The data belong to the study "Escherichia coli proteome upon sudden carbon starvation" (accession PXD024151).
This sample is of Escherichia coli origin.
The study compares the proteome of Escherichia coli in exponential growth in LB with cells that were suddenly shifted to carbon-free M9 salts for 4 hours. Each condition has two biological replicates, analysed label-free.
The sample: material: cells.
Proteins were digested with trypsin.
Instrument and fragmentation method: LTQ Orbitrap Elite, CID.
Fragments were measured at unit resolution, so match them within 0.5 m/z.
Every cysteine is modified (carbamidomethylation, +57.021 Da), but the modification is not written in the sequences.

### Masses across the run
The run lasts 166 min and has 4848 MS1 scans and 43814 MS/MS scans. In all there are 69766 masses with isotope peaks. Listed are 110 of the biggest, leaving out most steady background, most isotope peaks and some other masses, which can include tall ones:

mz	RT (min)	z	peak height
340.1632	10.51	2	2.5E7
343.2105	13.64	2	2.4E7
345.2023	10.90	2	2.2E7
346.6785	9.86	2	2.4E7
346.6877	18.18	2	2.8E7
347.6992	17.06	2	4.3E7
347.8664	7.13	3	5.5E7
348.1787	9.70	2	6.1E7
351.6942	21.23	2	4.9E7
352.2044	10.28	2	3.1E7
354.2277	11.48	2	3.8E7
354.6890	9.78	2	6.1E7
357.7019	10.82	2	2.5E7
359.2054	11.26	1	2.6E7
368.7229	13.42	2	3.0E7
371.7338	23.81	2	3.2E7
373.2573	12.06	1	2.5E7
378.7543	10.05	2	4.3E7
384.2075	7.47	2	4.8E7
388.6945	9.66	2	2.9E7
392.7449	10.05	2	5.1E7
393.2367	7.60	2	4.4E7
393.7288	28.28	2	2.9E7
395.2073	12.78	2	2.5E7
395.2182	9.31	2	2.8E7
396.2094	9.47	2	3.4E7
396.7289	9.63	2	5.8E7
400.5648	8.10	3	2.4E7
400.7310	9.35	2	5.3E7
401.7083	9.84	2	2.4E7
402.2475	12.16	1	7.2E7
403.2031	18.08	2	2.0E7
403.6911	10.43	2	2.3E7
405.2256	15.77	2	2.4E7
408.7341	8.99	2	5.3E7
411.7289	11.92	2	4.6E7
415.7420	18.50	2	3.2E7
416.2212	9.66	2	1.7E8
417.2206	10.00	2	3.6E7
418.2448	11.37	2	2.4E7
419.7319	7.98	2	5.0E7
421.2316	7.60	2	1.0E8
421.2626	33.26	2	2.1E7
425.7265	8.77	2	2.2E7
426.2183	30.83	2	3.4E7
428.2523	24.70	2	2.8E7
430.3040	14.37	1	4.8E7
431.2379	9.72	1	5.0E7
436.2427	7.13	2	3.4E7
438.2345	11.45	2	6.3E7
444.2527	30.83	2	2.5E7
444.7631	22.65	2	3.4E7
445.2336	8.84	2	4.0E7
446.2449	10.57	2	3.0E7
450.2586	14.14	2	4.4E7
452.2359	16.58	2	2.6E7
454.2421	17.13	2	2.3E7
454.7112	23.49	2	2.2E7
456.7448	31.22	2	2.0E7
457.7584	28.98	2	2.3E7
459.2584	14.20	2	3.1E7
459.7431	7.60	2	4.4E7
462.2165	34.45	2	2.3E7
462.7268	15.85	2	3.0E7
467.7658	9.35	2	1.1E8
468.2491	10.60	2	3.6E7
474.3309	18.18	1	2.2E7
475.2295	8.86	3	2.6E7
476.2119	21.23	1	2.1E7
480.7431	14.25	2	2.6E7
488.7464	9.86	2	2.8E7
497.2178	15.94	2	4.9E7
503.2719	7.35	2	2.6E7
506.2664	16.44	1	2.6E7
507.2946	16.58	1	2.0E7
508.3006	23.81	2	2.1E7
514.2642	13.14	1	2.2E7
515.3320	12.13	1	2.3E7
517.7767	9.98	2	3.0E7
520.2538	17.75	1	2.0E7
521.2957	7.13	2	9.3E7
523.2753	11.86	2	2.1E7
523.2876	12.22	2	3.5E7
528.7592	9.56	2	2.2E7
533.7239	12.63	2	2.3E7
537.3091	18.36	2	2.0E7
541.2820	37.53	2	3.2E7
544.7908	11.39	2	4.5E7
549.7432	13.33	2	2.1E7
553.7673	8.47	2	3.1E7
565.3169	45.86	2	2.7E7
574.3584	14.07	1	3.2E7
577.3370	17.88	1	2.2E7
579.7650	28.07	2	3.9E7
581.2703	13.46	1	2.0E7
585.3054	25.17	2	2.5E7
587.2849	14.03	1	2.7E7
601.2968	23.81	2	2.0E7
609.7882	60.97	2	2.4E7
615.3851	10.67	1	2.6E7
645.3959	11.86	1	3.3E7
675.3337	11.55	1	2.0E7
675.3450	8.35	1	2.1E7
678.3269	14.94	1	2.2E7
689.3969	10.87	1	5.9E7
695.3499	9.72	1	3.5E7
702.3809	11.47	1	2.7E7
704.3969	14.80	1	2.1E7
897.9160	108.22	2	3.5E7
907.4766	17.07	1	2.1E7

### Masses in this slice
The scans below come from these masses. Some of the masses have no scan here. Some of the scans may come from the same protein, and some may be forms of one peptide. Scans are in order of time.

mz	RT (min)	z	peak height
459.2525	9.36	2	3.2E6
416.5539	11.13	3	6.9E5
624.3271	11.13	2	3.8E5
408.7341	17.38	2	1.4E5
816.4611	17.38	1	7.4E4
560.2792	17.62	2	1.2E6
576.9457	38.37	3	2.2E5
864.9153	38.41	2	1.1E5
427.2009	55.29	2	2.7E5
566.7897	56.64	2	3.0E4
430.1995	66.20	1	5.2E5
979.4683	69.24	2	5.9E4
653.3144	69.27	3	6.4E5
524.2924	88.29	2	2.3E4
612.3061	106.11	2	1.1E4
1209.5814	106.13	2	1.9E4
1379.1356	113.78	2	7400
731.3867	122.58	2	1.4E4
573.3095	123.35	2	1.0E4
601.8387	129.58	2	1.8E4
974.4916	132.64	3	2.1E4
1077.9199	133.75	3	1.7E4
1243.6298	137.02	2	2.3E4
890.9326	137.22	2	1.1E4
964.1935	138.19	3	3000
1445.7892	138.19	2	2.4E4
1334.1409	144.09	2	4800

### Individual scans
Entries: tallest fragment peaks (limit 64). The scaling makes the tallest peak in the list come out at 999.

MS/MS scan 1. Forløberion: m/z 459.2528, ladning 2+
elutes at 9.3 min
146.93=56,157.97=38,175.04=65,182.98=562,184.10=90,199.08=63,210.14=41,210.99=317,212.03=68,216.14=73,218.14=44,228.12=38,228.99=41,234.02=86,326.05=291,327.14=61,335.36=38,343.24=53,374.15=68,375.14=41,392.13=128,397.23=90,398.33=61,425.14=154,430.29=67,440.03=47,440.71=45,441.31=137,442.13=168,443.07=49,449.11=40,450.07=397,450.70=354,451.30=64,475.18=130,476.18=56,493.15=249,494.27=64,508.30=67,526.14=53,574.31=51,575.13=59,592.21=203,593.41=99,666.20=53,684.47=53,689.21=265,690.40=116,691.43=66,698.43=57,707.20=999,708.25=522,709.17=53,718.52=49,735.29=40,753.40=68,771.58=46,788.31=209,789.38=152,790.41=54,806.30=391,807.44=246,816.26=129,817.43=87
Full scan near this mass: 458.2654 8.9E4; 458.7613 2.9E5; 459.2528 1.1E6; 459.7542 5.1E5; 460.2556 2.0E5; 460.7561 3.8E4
Fragment matches:
b2-H2O: 210.14
b2-NH3: 210.99
b2: 228.12
b3-NH3: 326.05
b3: 343.24
b4: 430.29
p-H2O 2+: 450.07
b7-H2O: 753.40
b7: 771.58
Interpretation: LNDSLDIK
P(correct): 0.95
Source protein: Uncharacterized fimbrial-like protein YraK (yraK, P43319)

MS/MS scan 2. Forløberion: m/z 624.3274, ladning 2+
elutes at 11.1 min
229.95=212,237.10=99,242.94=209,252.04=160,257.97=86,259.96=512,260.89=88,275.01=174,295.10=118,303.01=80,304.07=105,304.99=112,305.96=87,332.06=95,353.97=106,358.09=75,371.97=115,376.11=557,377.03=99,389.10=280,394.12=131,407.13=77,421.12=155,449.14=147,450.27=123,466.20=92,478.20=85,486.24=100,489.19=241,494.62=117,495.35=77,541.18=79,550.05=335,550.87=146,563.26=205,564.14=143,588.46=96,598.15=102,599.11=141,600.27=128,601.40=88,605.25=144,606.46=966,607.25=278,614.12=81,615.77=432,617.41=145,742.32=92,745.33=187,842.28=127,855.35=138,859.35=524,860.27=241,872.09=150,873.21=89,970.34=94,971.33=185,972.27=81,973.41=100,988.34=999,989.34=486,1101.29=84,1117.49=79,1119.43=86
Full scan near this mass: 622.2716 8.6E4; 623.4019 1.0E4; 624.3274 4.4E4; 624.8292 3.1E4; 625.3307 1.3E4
Fragment matches:
b2-NH3: 242.94
b2: 259.96
y2: 275.01
y3-H2O: 358.09
b3-NH3: 371.97
y3: 376.11
y3 M+1: 377.03
b3: 389.10
y4: 489.19
y8 2+: 494.62
b5-NH3: 614.12
y5: 617.41
y6: 745.33
y7: 859.35
y7 M+1: 860.27
y8-NH3: 971.33
y8-NH3 M+1: 972.27
b8: 973.41
y8: 988.34
y8 M+1: 989.34
Interpretation: MQENQQITKK
P(correct): 0.99
Source protein: tRNA-cytidine(32) 2-sulfurtransferase (ttcA, Q8X8Q5)

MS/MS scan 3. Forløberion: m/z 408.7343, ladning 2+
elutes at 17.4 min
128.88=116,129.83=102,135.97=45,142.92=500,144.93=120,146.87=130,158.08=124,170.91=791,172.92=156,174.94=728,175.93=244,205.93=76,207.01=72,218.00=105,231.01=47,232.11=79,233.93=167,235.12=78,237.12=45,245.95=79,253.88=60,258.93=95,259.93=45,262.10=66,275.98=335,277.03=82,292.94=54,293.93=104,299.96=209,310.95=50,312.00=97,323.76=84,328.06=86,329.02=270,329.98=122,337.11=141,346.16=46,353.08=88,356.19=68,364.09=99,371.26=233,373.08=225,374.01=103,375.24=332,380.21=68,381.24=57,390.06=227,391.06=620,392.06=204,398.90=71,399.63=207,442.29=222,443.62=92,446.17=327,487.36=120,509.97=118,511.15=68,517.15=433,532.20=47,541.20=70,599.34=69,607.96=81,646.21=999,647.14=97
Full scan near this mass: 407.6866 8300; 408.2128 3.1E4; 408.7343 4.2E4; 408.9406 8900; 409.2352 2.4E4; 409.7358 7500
Fragment matches:
a2: 142.92
b2: 170.91
y1: 174.94
y2-NH3 or y5 2+: 258.93
y2: 275.98
b3: 299.96
y6 2+: 323.76
b4-H2O: 353.08
y7 2+: 373.08
y3: 375.24
p-H2O 2+: 399.63
y4: 446.17
y5: 517.15
b6: 541.20
y6: 646.21
y6 M+1: 647.14
Interpretation: AVEAAVTR
P(correct): 0.99
Source protein: DnaA initiator-associating protein DiaA (diaA, P66818)

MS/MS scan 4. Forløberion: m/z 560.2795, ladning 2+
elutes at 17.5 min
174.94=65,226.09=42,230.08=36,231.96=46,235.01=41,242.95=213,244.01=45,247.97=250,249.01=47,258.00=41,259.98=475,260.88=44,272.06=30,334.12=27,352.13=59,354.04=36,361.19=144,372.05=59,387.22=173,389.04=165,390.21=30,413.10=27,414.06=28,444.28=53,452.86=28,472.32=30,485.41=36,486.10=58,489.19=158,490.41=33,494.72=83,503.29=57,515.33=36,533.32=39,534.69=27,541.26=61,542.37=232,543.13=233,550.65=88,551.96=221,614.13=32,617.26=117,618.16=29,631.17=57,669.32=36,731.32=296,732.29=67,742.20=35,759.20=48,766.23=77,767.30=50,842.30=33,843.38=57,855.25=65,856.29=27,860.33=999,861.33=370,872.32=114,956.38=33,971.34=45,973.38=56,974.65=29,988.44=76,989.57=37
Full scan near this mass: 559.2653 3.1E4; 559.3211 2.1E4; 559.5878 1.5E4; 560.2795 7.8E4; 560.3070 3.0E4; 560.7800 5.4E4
Against scan 2, this peptide measures about 128.10 Da lighter. Shared peaks include scan 2's b2, b3 and b8. Shifted by that mass: scan 2's y3 to 247.97 (y2 here), y4 to 361.19 (y3 here), y5 to 489.19 (y4 here), y6 to 617.26 (y5 here), y7 to 731.32 (y6 here).
Fragment matches:
y2-H2O: 230.08
a2: 231.96
b2-NH3: 242.95
y2: 247.97
b2: 259.98
y3: 361.19
b3-NH3: 372.05
b3: 389.04
b3 M+1: 390.21
b4-NH3: 486.10
y4: 489.19
y8 2+: 494.72
p-NH3 2+: 551.96
b5-NH3: 614.13
y5: 617.26
y5 M+1: 618.16
b5: 631.17
y6: 731.32
y6 M+1: 732.29
b6-NH3: 742.20
b6: 759.20
y7-H2O: 842.30
y7-NH3: 843.38
b7-NH3: 855.25
b7-NH3 M+1: 856.29
y7: 860.33
y7 M+1: 861.33
b7: 872.32
b8-NH3: 956.38
y8-NH3: 971.34
b8: 973.38
y8: 988.44
y8 M+1: 989.57
Interpretation: MQENQQITK
P(correct): 0.99
Source protein: tRNA-cytidine(32) 2-sulfurtransferase (ttcA, Q8X8Q5)

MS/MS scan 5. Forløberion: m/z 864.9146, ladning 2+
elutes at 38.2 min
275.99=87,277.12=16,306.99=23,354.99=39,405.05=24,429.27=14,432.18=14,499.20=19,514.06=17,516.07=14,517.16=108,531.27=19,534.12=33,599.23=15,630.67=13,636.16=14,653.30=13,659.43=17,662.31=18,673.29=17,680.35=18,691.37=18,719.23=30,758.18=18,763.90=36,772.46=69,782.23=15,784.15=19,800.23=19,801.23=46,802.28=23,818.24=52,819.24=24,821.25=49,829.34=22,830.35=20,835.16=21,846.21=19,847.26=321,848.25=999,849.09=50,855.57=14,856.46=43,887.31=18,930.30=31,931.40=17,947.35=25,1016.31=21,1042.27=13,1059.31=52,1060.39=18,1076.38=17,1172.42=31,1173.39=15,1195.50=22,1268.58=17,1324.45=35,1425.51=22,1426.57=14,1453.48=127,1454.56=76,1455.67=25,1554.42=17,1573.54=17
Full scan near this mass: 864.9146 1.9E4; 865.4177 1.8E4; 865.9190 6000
Fragment matches:
y2: 275.99
y3: 405.05
y4-NH3: 517.16
y4: 534.12
y12 2+: 772.46
b7: 782.23
y6-NH3: 801.23
y6-NH3 M+1: 802.28
y6: 818.24
y6 M+1: 819.24
y13 2+: 829.34
y7-NH3: 930.30
y7-NH3 M+1: 931.40
y7: 947.35
y8-NH3: 1059.31
y8-NH3 M+1: 1060.39
y9-NH3: 1172.42
y9-NH3 M+1: 1173.39
b10: 1195.50
b11: 1324.45
a12: 1425.51
b12: 1453.48
b12 M+1: 1454.56
Interpretation: ANPEQLEEQREETR
P(correct): 0.99
Source protein: Regulator of ribonuclease activity B (rraB, P0AF91)

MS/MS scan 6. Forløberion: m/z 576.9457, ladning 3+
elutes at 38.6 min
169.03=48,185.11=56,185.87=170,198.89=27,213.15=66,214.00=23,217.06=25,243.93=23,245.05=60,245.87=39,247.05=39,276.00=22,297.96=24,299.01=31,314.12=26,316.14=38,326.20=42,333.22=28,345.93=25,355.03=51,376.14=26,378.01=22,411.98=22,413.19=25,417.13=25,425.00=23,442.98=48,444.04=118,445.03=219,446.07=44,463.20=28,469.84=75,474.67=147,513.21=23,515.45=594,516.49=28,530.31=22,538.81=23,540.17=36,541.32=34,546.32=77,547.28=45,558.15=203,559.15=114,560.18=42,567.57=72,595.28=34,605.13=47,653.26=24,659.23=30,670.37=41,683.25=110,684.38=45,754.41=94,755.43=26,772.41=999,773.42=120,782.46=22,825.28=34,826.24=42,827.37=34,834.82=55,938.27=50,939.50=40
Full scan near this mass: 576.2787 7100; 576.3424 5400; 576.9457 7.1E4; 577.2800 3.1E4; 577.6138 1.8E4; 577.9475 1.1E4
Fragment matches:
b2: 185.87
y7 2+: 474.67
y12 3+: 515.45
y8 2+: 538.81
b5: 540.17
b6: 653.26
a7: 754.41
y12 2+: 772.41
b7: 782.46
Interpretation: ANPEQLEEQREETR
P(correct): 0.99
Source protein: Regulator of ribonuclease activity B (rraB, P0AF91)

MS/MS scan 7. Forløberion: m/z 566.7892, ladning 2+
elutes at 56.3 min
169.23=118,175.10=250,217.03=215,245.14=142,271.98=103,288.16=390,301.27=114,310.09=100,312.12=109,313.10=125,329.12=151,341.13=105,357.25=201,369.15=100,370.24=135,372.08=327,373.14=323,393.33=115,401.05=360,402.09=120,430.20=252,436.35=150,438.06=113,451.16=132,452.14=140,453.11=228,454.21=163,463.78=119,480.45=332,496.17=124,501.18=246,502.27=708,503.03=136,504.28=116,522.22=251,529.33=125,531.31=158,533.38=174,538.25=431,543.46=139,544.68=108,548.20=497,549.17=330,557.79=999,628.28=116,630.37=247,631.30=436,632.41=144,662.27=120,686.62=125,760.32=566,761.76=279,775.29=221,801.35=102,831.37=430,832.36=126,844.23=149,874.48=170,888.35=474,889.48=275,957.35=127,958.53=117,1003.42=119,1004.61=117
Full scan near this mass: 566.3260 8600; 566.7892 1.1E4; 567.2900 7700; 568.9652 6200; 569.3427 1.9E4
Fragment matches:
y1: 175.10
y2: 288.16
b4: 372.08
y3: 401.05
y3 M+1: 402.09
y8 2+: 480.45
b5: 501.18
y4: 502.27
y9 2+: 538.25
y5: 631.30
y5 M+1: 632.41
y6: 760.32
y7: 831.37
y7 M+1: 832.36
b8: 844.23
b9: 957.35
Interpretation: GDQAEETILR as its M+1 isotope
P(correct): 0.90
Competing matches: IMSEEGLTPR (prob. 0.05)
More than one peptide fits the precursor and some of the fragments.
Source protein: Transcriptional regulatory protein RstA (rstA, P52108)

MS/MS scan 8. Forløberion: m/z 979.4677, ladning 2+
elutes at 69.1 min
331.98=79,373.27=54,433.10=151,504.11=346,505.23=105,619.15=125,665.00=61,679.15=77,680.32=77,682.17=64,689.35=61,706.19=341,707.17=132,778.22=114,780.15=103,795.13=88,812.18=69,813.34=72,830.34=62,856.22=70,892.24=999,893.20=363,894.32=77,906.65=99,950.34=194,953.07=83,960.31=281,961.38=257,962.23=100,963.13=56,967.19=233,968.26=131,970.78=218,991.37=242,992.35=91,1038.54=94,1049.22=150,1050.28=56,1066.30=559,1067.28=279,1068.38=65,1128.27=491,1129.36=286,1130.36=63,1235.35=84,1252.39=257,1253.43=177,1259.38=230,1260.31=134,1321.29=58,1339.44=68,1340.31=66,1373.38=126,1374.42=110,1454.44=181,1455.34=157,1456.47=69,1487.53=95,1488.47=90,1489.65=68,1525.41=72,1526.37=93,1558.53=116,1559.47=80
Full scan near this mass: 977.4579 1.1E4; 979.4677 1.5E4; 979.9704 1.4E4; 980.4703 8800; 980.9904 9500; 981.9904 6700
Fragment matches:
y3: 331.98
y4: 433.10
y5: 504.11
y5 M+1: 505.23
y6: 619.15
b7-NH3: 682.17
y7: 706.19
y7 M+1: 707.17
y14 2+: 780.15
b8-H2O: 812.18
b8-NH3: 813.34
b8: 830.34
y8: 892.24
y8 M+1: 893.20
b9: 967.19
b9 M+1: 968.26
y9: 991.37
y9 M+1: 992.35
b10-NH3: 1049.22
b10-NH3 M+1: 1050.28
b10: 1066.30
b10 M+1: 1067.28
y10: 1128.27
y10 M+1: 1129.36
b11-NH3: 1235.35
b11: 1252.39
b11 M+1: 1253.43
y11: 1259.38
y11 M+1: 1260.31
b12-H2O: 1321.29
b12: 1339.44
b12 M+1: 1340.31
y12: 1373.38
y12 M+1: 1374.42
b13: 1454.44
b13 M+1: 1455.34
y13: 1487.53
y13 M+1: 1488.47
b14: 1525.41
y14: 1558.53
y14 M+1: 1559.47
Interpretation: LGTQANNMHVWSDATGQK
P(correct): 0.99
Source protein: Inner membrane lipoprotein DcrB (dcrB, P0AEE1)

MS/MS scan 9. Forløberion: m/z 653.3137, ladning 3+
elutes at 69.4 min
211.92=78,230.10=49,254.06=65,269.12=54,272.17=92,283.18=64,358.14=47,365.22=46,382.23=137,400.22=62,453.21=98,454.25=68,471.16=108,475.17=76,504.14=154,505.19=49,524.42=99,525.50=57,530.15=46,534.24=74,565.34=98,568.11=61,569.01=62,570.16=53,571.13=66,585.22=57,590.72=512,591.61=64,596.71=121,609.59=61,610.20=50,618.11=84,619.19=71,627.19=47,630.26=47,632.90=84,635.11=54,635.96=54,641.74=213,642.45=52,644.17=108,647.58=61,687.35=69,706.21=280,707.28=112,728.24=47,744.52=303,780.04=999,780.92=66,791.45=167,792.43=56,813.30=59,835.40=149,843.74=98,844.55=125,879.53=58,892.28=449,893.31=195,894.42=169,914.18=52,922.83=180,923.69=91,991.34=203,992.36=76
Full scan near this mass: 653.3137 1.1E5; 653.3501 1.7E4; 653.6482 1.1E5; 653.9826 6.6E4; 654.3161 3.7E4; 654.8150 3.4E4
The same neutral mass as scan 8, in a different charge state and at about the same time. Recurring here: that scan's y5, y7, y8, y9 and y14 2+.
Fragment matches:
b3-H2O: 254.06
b3: 272.17
b4: 400.22
b5-H2O: 453.21
b5: 471.16
y5: 504.14
y5 M+1: 505.19
b6: 585.22
y16-H2O 3+: 590.72
y16 3+: 596.71
y11 2+: 630.26
y12 2+: 687.35
y7: 706.21
y7 M+1: 707.28
y13 2+: 744.52
y14 2+: 780.04
y15 2+: 843.74
y8: 892.28
y8 M+1: 893.31
y17 2+: 922.83
y9: 991.34
y9 M+1: 992.36
Interpretation: LGTQANNMHVWSDATGQK
P(correct): 0.99
Source protein: Inner membrane lipoprotein DcrB (dcrB, P0AEE1)

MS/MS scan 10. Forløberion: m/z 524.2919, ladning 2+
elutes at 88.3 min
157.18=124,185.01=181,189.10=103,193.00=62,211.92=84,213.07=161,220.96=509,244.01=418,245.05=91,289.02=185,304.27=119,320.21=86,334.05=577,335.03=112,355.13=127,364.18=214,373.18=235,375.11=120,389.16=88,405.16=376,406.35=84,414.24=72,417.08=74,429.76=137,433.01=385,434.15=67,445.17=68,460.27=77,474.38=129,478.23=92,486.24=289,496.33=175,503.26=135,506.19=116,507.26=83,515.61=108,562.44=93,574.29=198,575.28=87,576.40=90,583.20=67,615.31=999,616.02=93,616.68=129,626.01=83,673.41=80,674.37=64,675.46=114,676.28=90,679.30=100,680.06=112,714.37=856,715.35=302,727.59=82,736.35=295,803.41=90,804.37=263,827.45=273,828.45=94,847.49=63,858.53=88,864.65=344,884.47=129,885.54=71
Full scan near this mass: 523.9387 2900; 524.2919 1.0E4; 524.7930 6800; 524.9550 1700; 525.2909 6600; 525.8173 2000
Fragment matches:
a2: 193.00
b2: 220.96
y2 or y4 2+: 244.01
b3: 334.05
y3-H2O: 355.13
y3: 373.18
y7-H2O 2+ or a4: 405.16
y7 2+: 414.24
y4: 486.24
y5: 615.31
b6: 675.46
y6: 714.37
y6 M+1: 715.35
b7: 804.37
y7: 827.45
y7 M+1: 828.45
y8: 884.47
y8 M+1: 885.54
Interpretation: YGLVELEPK
P(correct): 0.99
Source protein: tRNA pseudouridine synthase C (truC, P0AA41)

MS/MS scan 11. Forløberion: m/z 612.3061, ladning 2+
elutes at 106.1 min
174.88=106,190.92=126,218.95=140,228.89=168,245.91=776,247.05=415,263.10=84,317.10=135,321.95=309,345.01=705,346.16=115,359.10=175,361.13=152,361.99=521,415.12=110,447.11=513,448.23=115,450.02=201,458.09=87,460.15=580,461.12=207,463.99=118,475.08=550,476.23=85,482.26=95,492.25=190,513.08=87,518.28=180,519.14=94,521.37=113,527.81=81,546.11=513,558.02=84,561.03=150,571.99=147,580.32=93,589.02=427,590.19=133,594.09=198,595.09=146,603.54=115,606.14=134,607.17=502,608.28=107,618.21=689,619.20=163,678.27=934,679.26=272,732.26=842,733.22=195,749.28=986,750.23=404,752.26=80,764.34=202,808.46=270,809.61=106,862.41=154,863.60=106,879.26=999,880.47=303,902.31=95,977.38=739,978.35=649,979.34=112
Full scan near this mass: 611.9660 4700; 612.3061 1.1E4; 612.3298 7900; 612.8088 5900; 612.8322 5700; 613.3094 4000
Fragment matches:
y1: 174.88
b2-NH3: 228.89
b2: 245.91
a3: 317.10
y2: 321.95
b3: 345.01
y3: 450.02
a4: 463.99
b4-NH3: 475.08
b4-NH3 M+1: 476.23
b5: 606.14
y5: 618.21
y5 M+1: 619.20
y6: 732.26
y6 M+1: 733.22
y7: 879.26
b8: 902.31
y8: 978.35
y8 M+1: 979.34
Interpretation: MNVFNPAQFR
P(correct): 0.99
Source protein: Cysteine desulfurase CsdA (csdA, Q46925)

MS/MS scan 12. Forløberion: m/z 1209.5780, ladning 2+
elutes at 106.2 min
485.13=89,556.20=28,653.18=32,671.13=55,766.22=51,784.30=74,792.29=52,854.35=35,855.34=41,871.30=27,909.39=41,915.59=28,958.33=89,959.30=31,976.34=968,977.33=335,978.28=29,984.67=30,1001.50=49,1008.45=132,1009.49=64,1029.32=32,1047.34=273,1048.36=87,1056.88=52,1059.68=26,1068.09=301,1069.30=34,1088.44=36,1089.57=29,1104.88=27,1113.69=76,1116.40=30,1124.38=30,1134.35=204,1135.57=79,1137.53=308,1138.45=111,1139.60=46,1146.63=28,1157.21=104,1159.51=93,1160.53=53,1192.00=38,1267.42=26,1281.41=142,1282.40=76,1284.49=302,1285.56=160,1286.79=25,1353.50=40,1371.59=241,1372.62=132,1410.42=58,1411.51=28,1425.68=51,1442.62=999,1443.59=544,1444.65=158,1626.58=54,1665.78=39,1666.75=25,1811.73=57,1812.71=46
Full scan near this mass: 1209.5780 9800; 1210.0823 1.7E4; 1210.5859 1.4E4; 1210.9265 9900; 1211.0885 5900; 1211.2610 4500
Fragment matches:
y8: 792.29
b8: 909.39
y10-H2O: 958.33
y10: 976.34
y10 M+1: 977.33
b9: 1008.45
b9 M+1: 1009.49
y11-H2O: 1029.32
y11: 1047.34
y11 M+1: 1048.36
y20 2+: 1068.09
y12-H2O: 1116.40
y21 2+: 1124.38
y12: 1134.35
b10: 1137.53
b10 M+1: 1138.45
b22 2+: 1157.21
y13: 1281.41
y13 M+1: 1282.40
b11: 1284.49
b11 M+1: 1285.56
b12-H2O: 1353.50
b12: 1371.59
b12 M+1: 1372.62
y14: 1410.42
y14 M+1: 1411.51
b13-NH3: 1425.68
b13: 1442.62
b13 M+1: 1443.59
b15: 1626.58
b17: 1811.73
b17 M+1: 1812.71
Interpretation: GLLPENERVEFSAPSGQDGEISS
P(correct): 0.99
Source protein: tRNA pseudouridine synthase C (truC, P0AA41)

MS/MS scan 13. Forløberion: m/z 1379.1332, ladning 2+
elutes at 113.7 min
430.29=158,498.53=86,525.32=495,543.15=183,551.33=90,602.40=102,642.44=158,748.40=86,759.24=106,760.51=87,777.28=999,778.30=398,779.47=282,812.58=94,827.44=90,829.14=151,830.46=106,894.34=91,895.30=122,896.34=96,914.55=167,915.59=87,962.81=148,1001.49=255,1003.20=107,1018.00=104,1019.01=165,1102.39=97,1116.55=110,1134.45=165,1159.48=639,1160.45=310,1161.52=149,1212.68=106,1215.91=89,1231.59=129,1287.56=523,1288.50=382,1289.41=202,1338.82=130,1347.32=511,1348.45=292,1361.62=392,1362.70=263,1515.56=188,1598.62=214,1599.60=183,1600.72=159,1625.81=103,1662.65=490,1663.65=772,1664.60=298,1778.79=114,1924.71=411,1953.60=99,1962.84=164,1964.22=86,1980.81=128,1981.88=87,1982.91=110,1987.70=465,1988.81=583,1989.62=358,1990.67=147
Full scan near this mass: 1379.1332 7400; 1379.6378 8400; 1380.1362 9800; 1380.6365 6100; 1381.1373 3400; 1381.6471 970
Fragment matches:
b5: 543.15
y6-H2O: 759.24
y6: 777.28
y6 M+1: 778.30
y7: 914.55
y7 M+1: 915.59
y8: 1001.49
y9: 1102.39
y10: 1159.48
y10 M+1: 1160.45
y12: 1287.56
y12 M+1: 1288.50
y14: 1515.56
b15: 1598.62
b15 M+1: 1599.60
y15: 1662.65
b19-H2O: 1962.84
b19: 1980.81
b19 M+1: 1981.88
y18: 1987.70
y18 M+1: 1988.81
Interpretation: [-17.0265]-QGCTIVQPLDM[+15.9949]EVGAGTSHPMTCLR
P(correct): 0.99
Source protein: Glycine--tRNA ligase alpha subunit (glyQ, P00960)

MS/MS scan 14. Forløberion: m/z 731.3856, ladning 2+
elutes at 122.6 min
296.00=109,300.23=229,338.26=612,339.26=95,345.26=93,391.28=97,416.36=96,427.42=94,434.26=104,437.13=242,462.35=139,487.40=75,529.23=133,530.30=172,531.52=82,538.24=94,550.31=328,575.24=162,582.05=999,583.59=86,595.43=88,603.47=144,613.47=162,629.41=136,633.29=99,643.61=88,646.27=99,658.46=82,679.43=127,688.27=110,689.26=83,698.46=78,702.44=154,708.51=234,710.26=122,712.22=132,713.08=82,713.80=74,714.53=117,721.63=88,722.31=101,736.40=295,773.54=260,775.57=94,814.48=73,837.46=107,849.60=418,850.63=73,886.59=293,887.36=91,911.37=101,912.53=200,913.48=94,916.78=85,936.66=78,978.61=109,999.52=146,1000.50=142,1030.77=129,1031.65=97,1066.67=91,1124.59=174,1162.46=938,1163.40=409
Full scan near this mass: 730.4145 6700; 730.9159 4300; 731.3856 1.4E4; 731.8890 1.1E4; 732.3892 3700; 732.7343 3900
Fragment matches:
b3: 300.23
y2: 338.26
y3: 437.13
y4: 550.31
y10 2+: 582.05
b6: 613.47
y5: 679.43
a7: 698.46
p-H2O 2+: 722.31
y6: 736.40
y7: 849.60
y7 M+1: 850.63
b9: 912.53
b9 M+1: 913.48
y8: 978.61
b11: 1124.59
y10: 1162.46
y10 M+1: 1163.40
Interpretation: GLEPSELGELVYR
P(correct): 0.99
Source protein: Transcriptional activator protein NhaR (nhaR, P0A9G2)

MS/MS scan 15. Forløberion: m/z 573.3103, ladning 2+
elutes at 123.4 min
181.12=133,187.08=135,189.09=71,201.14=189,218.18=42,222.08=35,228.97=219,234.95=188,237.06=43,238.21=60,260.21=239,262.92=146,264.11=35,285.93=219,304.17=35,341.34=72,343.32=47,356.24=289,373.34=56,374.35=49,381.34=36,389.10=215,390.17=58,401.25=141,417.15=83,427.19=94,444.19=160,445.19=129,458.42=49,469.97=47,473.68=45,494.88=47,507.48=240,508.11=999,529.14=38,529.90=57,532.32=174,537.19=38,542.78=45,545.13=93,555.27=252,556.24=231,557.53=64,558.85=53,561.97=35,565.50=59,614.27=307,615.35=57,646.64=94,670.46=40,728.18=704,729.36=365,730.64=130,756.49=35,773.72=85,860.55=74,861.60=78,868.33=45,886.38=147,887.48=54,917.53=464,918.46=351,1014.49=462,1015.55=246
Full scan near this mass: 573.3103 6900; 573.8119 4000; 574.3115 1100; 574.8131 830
Fragment matches:
a2: 201.14
b2: 228.97
y2: 260.21
b3: 285.93
y3-NH3 or y7-H2O 2+: 356.24
y3: 373.34
a4: 389.10
b4: 417.15
y4-NH3: 427.19
y4: 444.19
y10 2+: 508.11
b5: 532.32
y6: 614.27
y6 M+1: 615.35
y7: 729.36
y8: 860.55
b9-H2O: 868.33
b9: 886.38
b9 M+1: 887.48
y9: 917.53
y10: 1014.49
y10 M+1: 1015.55
Interpretation: MPGMDGLALLK
P(correct): 0.99
Source protein: DNA-binding transcriptional regulator NtrC (glnG, P0AFB9)

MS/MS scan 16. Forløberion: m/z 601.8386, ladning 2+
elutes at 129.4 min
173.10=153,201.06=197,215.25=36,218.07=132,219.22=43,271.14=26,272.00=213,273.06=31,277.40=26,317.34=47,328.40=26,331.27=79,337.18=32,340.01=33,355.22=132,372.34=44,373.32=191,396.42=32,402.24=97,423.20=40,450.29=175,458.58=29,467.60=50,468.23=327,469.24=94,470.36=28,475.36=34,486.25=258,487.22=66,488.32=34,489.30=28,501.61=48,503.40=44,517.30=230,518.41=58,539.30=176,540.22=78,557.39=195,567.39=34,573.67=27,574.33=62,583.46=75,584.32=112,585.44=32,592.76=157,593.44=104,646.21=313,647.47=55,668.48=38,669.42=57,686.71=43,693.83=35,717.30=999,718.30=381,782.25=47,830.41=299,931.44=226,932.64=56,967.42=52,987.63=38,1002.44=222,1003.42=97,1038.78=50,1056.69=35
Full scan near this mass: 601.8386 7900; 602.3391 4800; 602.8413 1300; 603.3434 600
Fragment matches:
a2: 173.10
b2: 201.06
y2: 218.07
b3: 272.00
y3: 331.27
b4-H2O: 355.22
b4: 373.32
y4: 402.24
b5-H2O: 468.23
b5-H2O M+1: 469.24
b5: 486.25
b5 M+1: 487.22
y5: 517.30
y5 M+1: 518.41
b6-H2O: 539.30
b6-H2O M+1: 540.22
b6: 557.39
p-H2O 2+: 592.76
y6: 646.21
y7: 717.30
y7 M+1: 718.30
y8: 830.41
y9: 931.44
y9 M+1: 932.64
b10-H2O: 967.42
y10: 1002.44
y10 M+1: 1003.42
Interpretation: SLATLAEDALAK
P(correct): 0.99
Source protein: Cysteine desulfurase CsdA (csdA, Q46925)

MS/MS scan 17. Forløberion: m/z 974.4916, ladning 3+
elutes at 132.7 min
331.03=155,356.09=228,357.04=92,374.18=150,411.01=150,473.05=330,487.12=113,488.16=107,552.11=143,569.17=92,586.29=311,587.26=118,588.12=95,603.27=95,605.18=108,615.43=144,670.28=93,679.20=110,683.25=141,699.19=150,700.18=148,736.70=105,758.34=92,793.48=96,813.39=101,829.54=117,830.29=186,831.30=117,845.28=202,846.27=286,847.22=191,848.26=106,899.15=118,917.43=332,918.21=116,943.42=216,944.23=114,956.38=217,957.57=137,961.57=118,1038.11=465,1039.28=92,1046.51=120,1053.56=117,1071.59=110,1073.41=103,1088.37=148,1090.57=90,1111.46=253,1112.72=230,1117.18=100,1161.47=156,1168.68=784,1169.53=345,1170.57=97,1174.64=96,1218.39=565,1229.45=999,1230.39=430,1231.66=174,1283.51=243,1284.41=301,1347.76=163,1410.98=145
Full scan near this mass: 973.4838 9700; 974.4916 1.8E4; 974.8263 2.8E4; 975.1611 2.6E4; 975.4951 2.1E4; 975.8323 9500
Fragment matches:
y3: 331.03
b3: 356.09
y5: 473.05
b4: 487.12
b5-NH3: 569.17
b5: 586.29
b5 M+1: 587.26
y12 2+: 615.43
y13 2+: 679.20
b6-NH3: 683.25
y7-NH3: 699.19
y14 2+: 736.70
b7-NH3: 830.29
b7-NH3 M+1: 831.30
y8: 845.28
y17 2+: 917.43
b8-NH3: 943.42
b8-NH3 M+1: 944.23
y9-H2O: 956.38
y9-H2O M+1: 957.57
y19 2+: 1038.11
b9: 1088.37
y20 2+: 1111.46
y21 2+: 1168.68
y22 2+: 1218.39
y12: 1229.45
y12 M+1: 1230.39
y23 2+: 1283.51
y24 2+: 1347.76
Interpretation: LNQMVNFLQSQFNKPSAEEQDAAALK
P(correct): 0.99
Source protein: GTP pyrophosphokinase (relA, P0AG22)

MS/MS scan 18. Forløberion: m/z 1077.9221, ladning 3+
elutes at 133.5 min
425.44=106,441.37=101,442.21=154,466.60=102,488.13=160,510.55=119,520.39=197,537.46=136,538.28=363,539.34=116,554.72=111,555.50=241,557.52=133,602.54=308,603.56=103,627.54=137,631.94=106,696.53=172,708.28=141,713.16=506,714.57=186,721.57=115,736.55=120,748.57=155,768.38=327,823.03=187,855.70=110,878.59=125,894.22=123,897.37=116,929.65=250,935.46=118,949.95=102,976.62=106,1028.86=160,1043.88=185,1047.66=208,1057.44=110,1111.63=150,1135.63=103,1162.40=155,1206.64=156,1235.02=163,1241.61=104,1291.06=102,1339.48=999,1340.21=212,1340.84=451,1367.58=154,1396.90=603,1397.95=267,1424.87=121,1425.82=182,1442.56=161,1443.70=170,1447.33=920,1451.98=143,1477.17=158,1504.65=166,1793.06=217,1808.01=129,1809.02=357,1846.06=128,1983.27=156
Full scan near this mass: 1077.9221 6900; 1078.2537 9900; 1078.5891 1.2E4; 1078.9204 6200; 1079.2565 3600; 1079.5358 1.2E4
Fragment matches:
b4: 441.37
b5-H2O: 537.46
b5: 555.50
y5: 602.54
y5 M+1: 603.56
y13 2+: 713.16
b7-NH3: 748.57
y8: 929.65
y9: 1057.44
y21 2+: 1162.40
y24 2+: 1291.06
y25 2+: 1339.48
y13: 1424.87
b17: 1808.01
Interpretation: LLLTNPLGSTELELNAQPGNVQLVDNKGQR
P(correct): 0.90
Source protein: Outer-membrane lipoprotein LolB (lolB, P61321)

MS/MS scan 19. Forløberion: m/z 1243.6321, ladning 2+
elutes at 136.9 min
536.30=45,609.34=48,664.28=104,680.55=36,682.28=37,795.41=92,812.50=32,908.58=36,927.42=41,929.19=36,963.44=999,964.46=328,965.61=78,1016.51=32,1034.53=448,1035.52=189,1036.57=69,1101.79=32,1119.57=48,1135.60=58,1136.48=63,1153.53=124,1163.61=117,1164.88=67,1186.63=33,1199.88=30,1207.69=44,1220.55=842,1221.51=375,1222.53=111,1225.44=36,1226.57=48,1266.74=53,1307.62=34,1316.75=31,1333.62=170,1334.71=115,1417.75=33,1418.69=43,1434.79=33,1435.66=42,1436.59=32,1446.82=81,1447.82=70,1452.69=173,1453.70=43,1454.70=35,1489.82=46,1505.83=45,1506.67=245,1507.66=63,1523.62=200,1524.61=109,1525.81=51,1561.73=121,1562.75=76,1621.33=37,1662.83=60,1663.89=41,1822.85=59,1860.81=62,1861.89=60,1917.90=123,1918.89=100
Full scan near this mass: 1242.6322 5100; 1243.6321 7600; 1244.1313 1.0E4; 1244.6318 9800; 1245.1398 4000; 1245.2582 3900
Fragment matches:
y4: 536.30
b6-NH3: 609.34
y5: 664.28
y6: 795.41
y8: 963.44
y8 M+1: 964.46
y9: 1034.53
y9 M+1: 1035.52
b11-H2O: 1135.60
b11-NH3: 1136.48
b11: 1153.53
y10: 1163.61
y22 2+: 1186.63
y11: 1220.55
y11 M+1: 1221.51
b12: 1266.74
y12: 1333.62
y12 M+1: 1334.71
b14-H2O: 1434.79
b14-NH3: 1435.66
b14-NH3 M+1: 1436.59
y13: 1446.82
y13 M+1: 1447.82
b14: 1452.69
b14 M+1: 1453.70
b15-H2O: 1505.83
b15-NH3: 1506.67
b15-NH3 M+1: 1507.66
b15: 1523.62
b15 M+1: 1524.61
y14: 1561.73
y14 M+1: 1562.75
y15: 1662.83
b18: 1822.85
y17: 1860.81
y17 M+1: 1861.89
y18: 1917.90
y18 M+1: 1918.89
Interpretation: NVQLNGPTTDIIGEAPAMQDVFR
P(correct): 0.99
Source protein: DNA-binding transcriptional regulator NtrC (glnG, P0AFB9)

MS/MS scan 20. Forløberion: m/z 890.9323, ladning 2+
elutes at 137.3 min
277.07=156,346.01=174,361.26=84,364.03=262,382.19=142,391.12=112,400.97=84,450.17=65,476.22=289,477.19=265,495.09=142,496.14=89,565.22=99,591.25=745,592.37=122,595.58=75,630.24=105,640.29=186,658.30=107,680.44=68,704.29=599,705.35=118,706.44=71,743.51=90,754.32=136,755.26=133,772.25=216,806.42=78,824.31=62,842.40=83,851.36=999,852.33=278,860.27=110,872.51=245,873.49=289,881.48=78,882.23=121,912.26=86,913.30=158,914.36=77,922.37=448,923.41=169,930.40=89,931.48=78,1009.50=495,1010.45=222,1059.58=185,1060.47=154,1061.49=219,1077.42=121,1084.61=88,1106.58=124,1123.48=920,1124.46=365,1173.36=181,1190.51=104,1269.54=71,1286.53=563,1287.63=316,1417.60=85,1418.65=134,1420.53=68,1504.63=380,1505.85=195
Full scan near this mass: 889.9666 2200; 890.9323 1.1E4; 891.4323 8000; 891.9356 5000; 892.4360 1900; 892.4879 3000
Fragment matches:
b2: 277.07
b3-H2O: 346.01
y3: 361.26
b3: 364.03
y4: 476.22
b4: 495.09
y5: 591.25
y5 M+1: 592.37
a5: 630.24
b5-H2O: 640.29
b5: 658.30
y6: 704.29
y6 M+1: 705.35
b6-H2O: 754.32
b6: 772.25
y7: 851.36
y7 M+1: 852.33
b8-H2O: 912.26
b8-NH3: 913.30
b8-NH3 M+1: 914.36
y8: 922.37
y8 M+1: 923.41
b8: 930.40
y9: 1009.50
y9 M+1: 1010.45
b9: 1077.42
y10: 1123.48
y10 M+1: 1124.46
b10-NH3: 1173.36
b10: 1190.51
y11-NH3: 1269.54
y11: 1286.53
y11 M+1: 1287.63
y12: 1417.60
b12: 1420.53
y13: 1504.63
Interpretation: LYSMYNSAFLDDLTK
P(correct): 0.99
Source protein: Probable diguanylate cyclase DgcI (dgcI, Q8X6V3)

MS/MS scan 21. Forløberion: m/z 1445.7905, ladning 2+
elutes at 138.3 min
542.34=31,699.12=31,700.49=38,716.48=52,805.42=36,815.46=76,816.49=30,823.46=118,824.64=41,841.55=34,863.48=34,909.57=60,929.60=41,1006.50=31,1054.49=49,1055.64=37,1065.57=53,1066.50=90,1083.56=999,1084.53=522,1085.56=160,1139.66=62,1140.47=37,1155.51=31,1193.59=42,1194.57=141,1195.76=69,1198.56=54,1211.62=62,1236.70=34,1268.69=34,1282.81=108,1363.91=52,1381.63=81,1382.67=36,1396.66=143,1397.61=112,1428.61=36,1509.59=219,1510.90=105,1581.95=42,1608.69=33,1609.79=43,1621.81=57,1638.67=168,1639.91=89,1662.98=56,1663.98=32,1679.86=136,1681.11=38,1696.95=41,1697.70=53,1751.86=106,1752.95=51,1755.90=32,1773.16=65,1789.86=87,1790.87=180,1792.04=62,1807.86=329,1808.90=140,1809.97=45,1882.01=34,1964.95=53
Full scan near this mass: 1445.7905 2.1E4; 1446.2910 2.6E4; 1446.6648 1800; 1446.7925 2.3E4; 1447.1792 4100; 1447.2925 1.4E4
Against scan 18, this peptide measures about 341.18 Da lighter. Shared peaks include scan 18's b17. Shifted by that mass: that scan's y9 to 716.48 (y6 here), y13 to 1083.56 (y10 here).
Fragment matches:
y6: 716.48
b8-NH3: 805.42
y7: 815.46
y7 M+1: 816.49
b9: 909.57
y8: 929.60
y10-H2O: 1065.57
y10-NH3: 1066.50
y10: 1083.56
y10 M+1: 1084.53
b11: 1139.66
b11 M+1: 1140.47
y11-H2O: 1193.59
y11-NH3: 1194.57
y11-NH3 M+1: 1195.76
y11: 1211.62
y12: 1282.81
b13: 1381.63
b13 M+1: 1382.67
y13: 1396.66
y13 M+1: 1397.61
y14: 1509.59
b15: 1608.69
y15-NH3: 1621.81
y15: 1638.67
b16-NH3: 1662.98
b16-NH3 M+1: 1663.98
b16: 1679.86
y16: 1751.86
y16 M+1: 1752.95
b17-H2O: 1789.86
b17-NH3: 1790.87
b17-NH3 M+1: 1792.04
b17: 1807.86
b17 M+1: 1808.90
y18-NH3: 1964.95
Interpretation: LLLTNPLGSTELELNAQPGNVQLVDNK
P(correct): 0.90
Source protein: Outer-membrane lipoprotein LolB (lolB, P61321)

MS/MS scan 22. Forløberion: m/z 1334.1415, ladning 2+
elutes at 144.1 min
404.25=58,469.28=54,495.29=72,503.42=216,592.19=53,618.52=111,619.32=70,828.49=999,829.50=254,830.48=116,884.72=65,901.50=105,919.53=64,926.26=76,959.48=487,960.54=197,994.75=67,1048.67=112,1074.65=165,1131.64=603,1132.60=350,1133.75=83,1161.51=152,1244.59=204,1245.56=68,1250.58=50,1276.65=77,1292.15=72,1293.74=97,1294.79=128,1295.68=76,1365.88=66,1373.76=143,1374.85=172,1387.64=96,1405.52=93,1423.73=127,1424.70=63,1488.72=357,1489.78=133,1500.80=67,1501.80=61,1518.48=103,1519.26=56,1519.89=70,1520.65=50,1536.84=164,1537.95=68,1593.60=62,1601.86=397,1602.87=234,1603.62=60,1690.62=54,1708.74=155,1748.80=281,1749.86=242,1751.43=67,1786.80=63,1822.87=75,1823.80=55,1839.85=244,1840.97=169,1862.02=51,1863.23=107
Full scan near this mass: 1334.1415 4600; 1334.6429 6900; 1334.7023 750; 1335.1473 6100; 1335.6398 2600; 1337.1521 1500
Fragment matches:
y3: 404.25
y4: 503.42
y5: 618.52
y7: 828.49
y7 M+1: 829.50
b9-H2O: 901.50
b9: 919.53
y8: 959.48
y8 M+1: 960.54
b10-H2O: 1048.67
y9: 1074.65
y10: 1131.64
y10 M+1: 1132.60
b11-H2O: 1161.51
y11: 1244.59
y11 M+1: 1245.56
b12-H2O: 1276.65
b12: 1294.79
b12 M+1: 1295.68
y12: 1373.76
b13: 1423.73
b13 M+1: 1424.70
y13: 1488.72
y13 M+1: 1489.78
b14-NH3: 1519.89
b14: 1536.84
b14 M+1: 1537.95
y14: 1601.86
y14 M+1: 1602.87
b16: 1708.74
y15: 1748.80
y15 M+1: 1749.86
b17-NH3: 1822.87
b17-NH3 M+1: 1823.80
b17: 1839.85
b17 M+1: 1840.97
y16: 1862.02
Interpretation: FEQADGGTLFLDEIGDMPLDVQTR
P(correct): 0.99
Source protein: DNA-binding transcriptional regulator NtrC (glnG, P0AFB9)

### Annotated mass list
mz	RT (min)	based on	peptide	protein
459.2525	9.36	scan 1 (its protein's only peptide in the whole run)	LNDSLDIK	yraK (rests on one peptide)
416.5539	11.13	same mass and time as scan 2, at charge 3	MQENQQITKK	ttcA
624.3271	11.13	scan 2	MQENQQITKK	ttcA
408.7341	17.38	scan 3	AVEAAVTR	diaA
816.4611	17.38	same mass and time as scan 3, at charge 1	AVEAAVTR	diaA
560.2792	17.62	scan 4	MQENQQITK	ttcA
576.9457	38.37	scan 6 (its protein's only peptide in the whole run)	ANPEQLEEQREETR	rraB (rests on one peptide)
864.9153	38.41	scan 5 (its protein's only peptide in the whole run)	ANPEQLEEQREETR	rraB (rests on one peptide)
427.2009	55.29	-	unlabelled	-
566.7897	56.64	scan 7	GDQAEETILR as its M+1 isotope	rstA
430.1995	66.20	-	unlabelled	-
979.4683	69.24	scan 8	LGTQANNMHVWSDATGQK	dcrB
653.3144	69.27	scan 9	LGTQANNMHVWSDATGQK	dcrB
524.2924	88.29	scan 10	YGLVELEPK	truC
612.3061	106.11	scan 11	MNVFNPAQFR	csdA
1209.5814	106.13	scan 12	GLLPENERVEFSAPSGQDGEISS	truC
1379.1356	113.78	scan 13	[-17.0265]-QGCTIVQPLDM[+15.9949]EVGAGTSHPMTCLR	glyQ
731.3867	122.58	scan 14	GLEPSELGELVYR	nhaR
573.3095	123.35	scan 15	MPGMDGLALLK	glnG
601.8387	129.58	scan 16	SLATLAEDALAK	csdA
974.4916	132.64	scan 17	LNQMVNFLQSQFNKPSAEEQDAAALK	relA
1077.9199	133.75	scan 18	LLLTNPLGSTELELNAQPGNVQLVDNKGQR	lolB
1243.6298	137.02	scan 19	NVQLNGPTTDIIGEAPAMQDVFR	glnG
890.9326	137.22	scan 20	LYSMYNSAFLDDLTK	dgcI
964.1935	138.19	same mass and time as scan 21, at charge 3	LLLTNPLGSTELELNAQPGNVQLVDNK	lolB
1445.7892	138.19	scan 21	LLLTNPLGSTELELNAQPGNVQLVDNK	lolB
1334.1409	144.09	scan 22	FEQADGGTLFLDEIGDMPLDVQTR	glnG

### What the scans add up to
- Scans 2 and 4: 2 peptides of tRNA-cytidine(32) 2-sulfurtransferase (ttcA, Q8X8Q5). These scans cover residues 1-10 of its 311 residues.
- Scans 10 and 12: 2 peptides of tRNA pseudouridine synthase C (truC, P0AA41). These scans cover residues 149-157 and 238-260 of its 260 residues.
- Scans 11 and 16: 2 peptides of Cysteine desulfurase CsdA (csdA, Q46925). These scans cover residues 1-10 and 303-314 of its 401 residues.
- Scans 15, 19 and 22: 3 peptides of DNA-binding transcriptional regulator NtrC (glnG, P0AFB9). These scans cover residues 57-67, 130-152 and 228-251 of its 469 residues.
- Scans 18 and 21: 2 peptides of Outer-membrane lipoprotein LolB (lolB, P61321). These scans cover residues 83-112 of its 207 residues.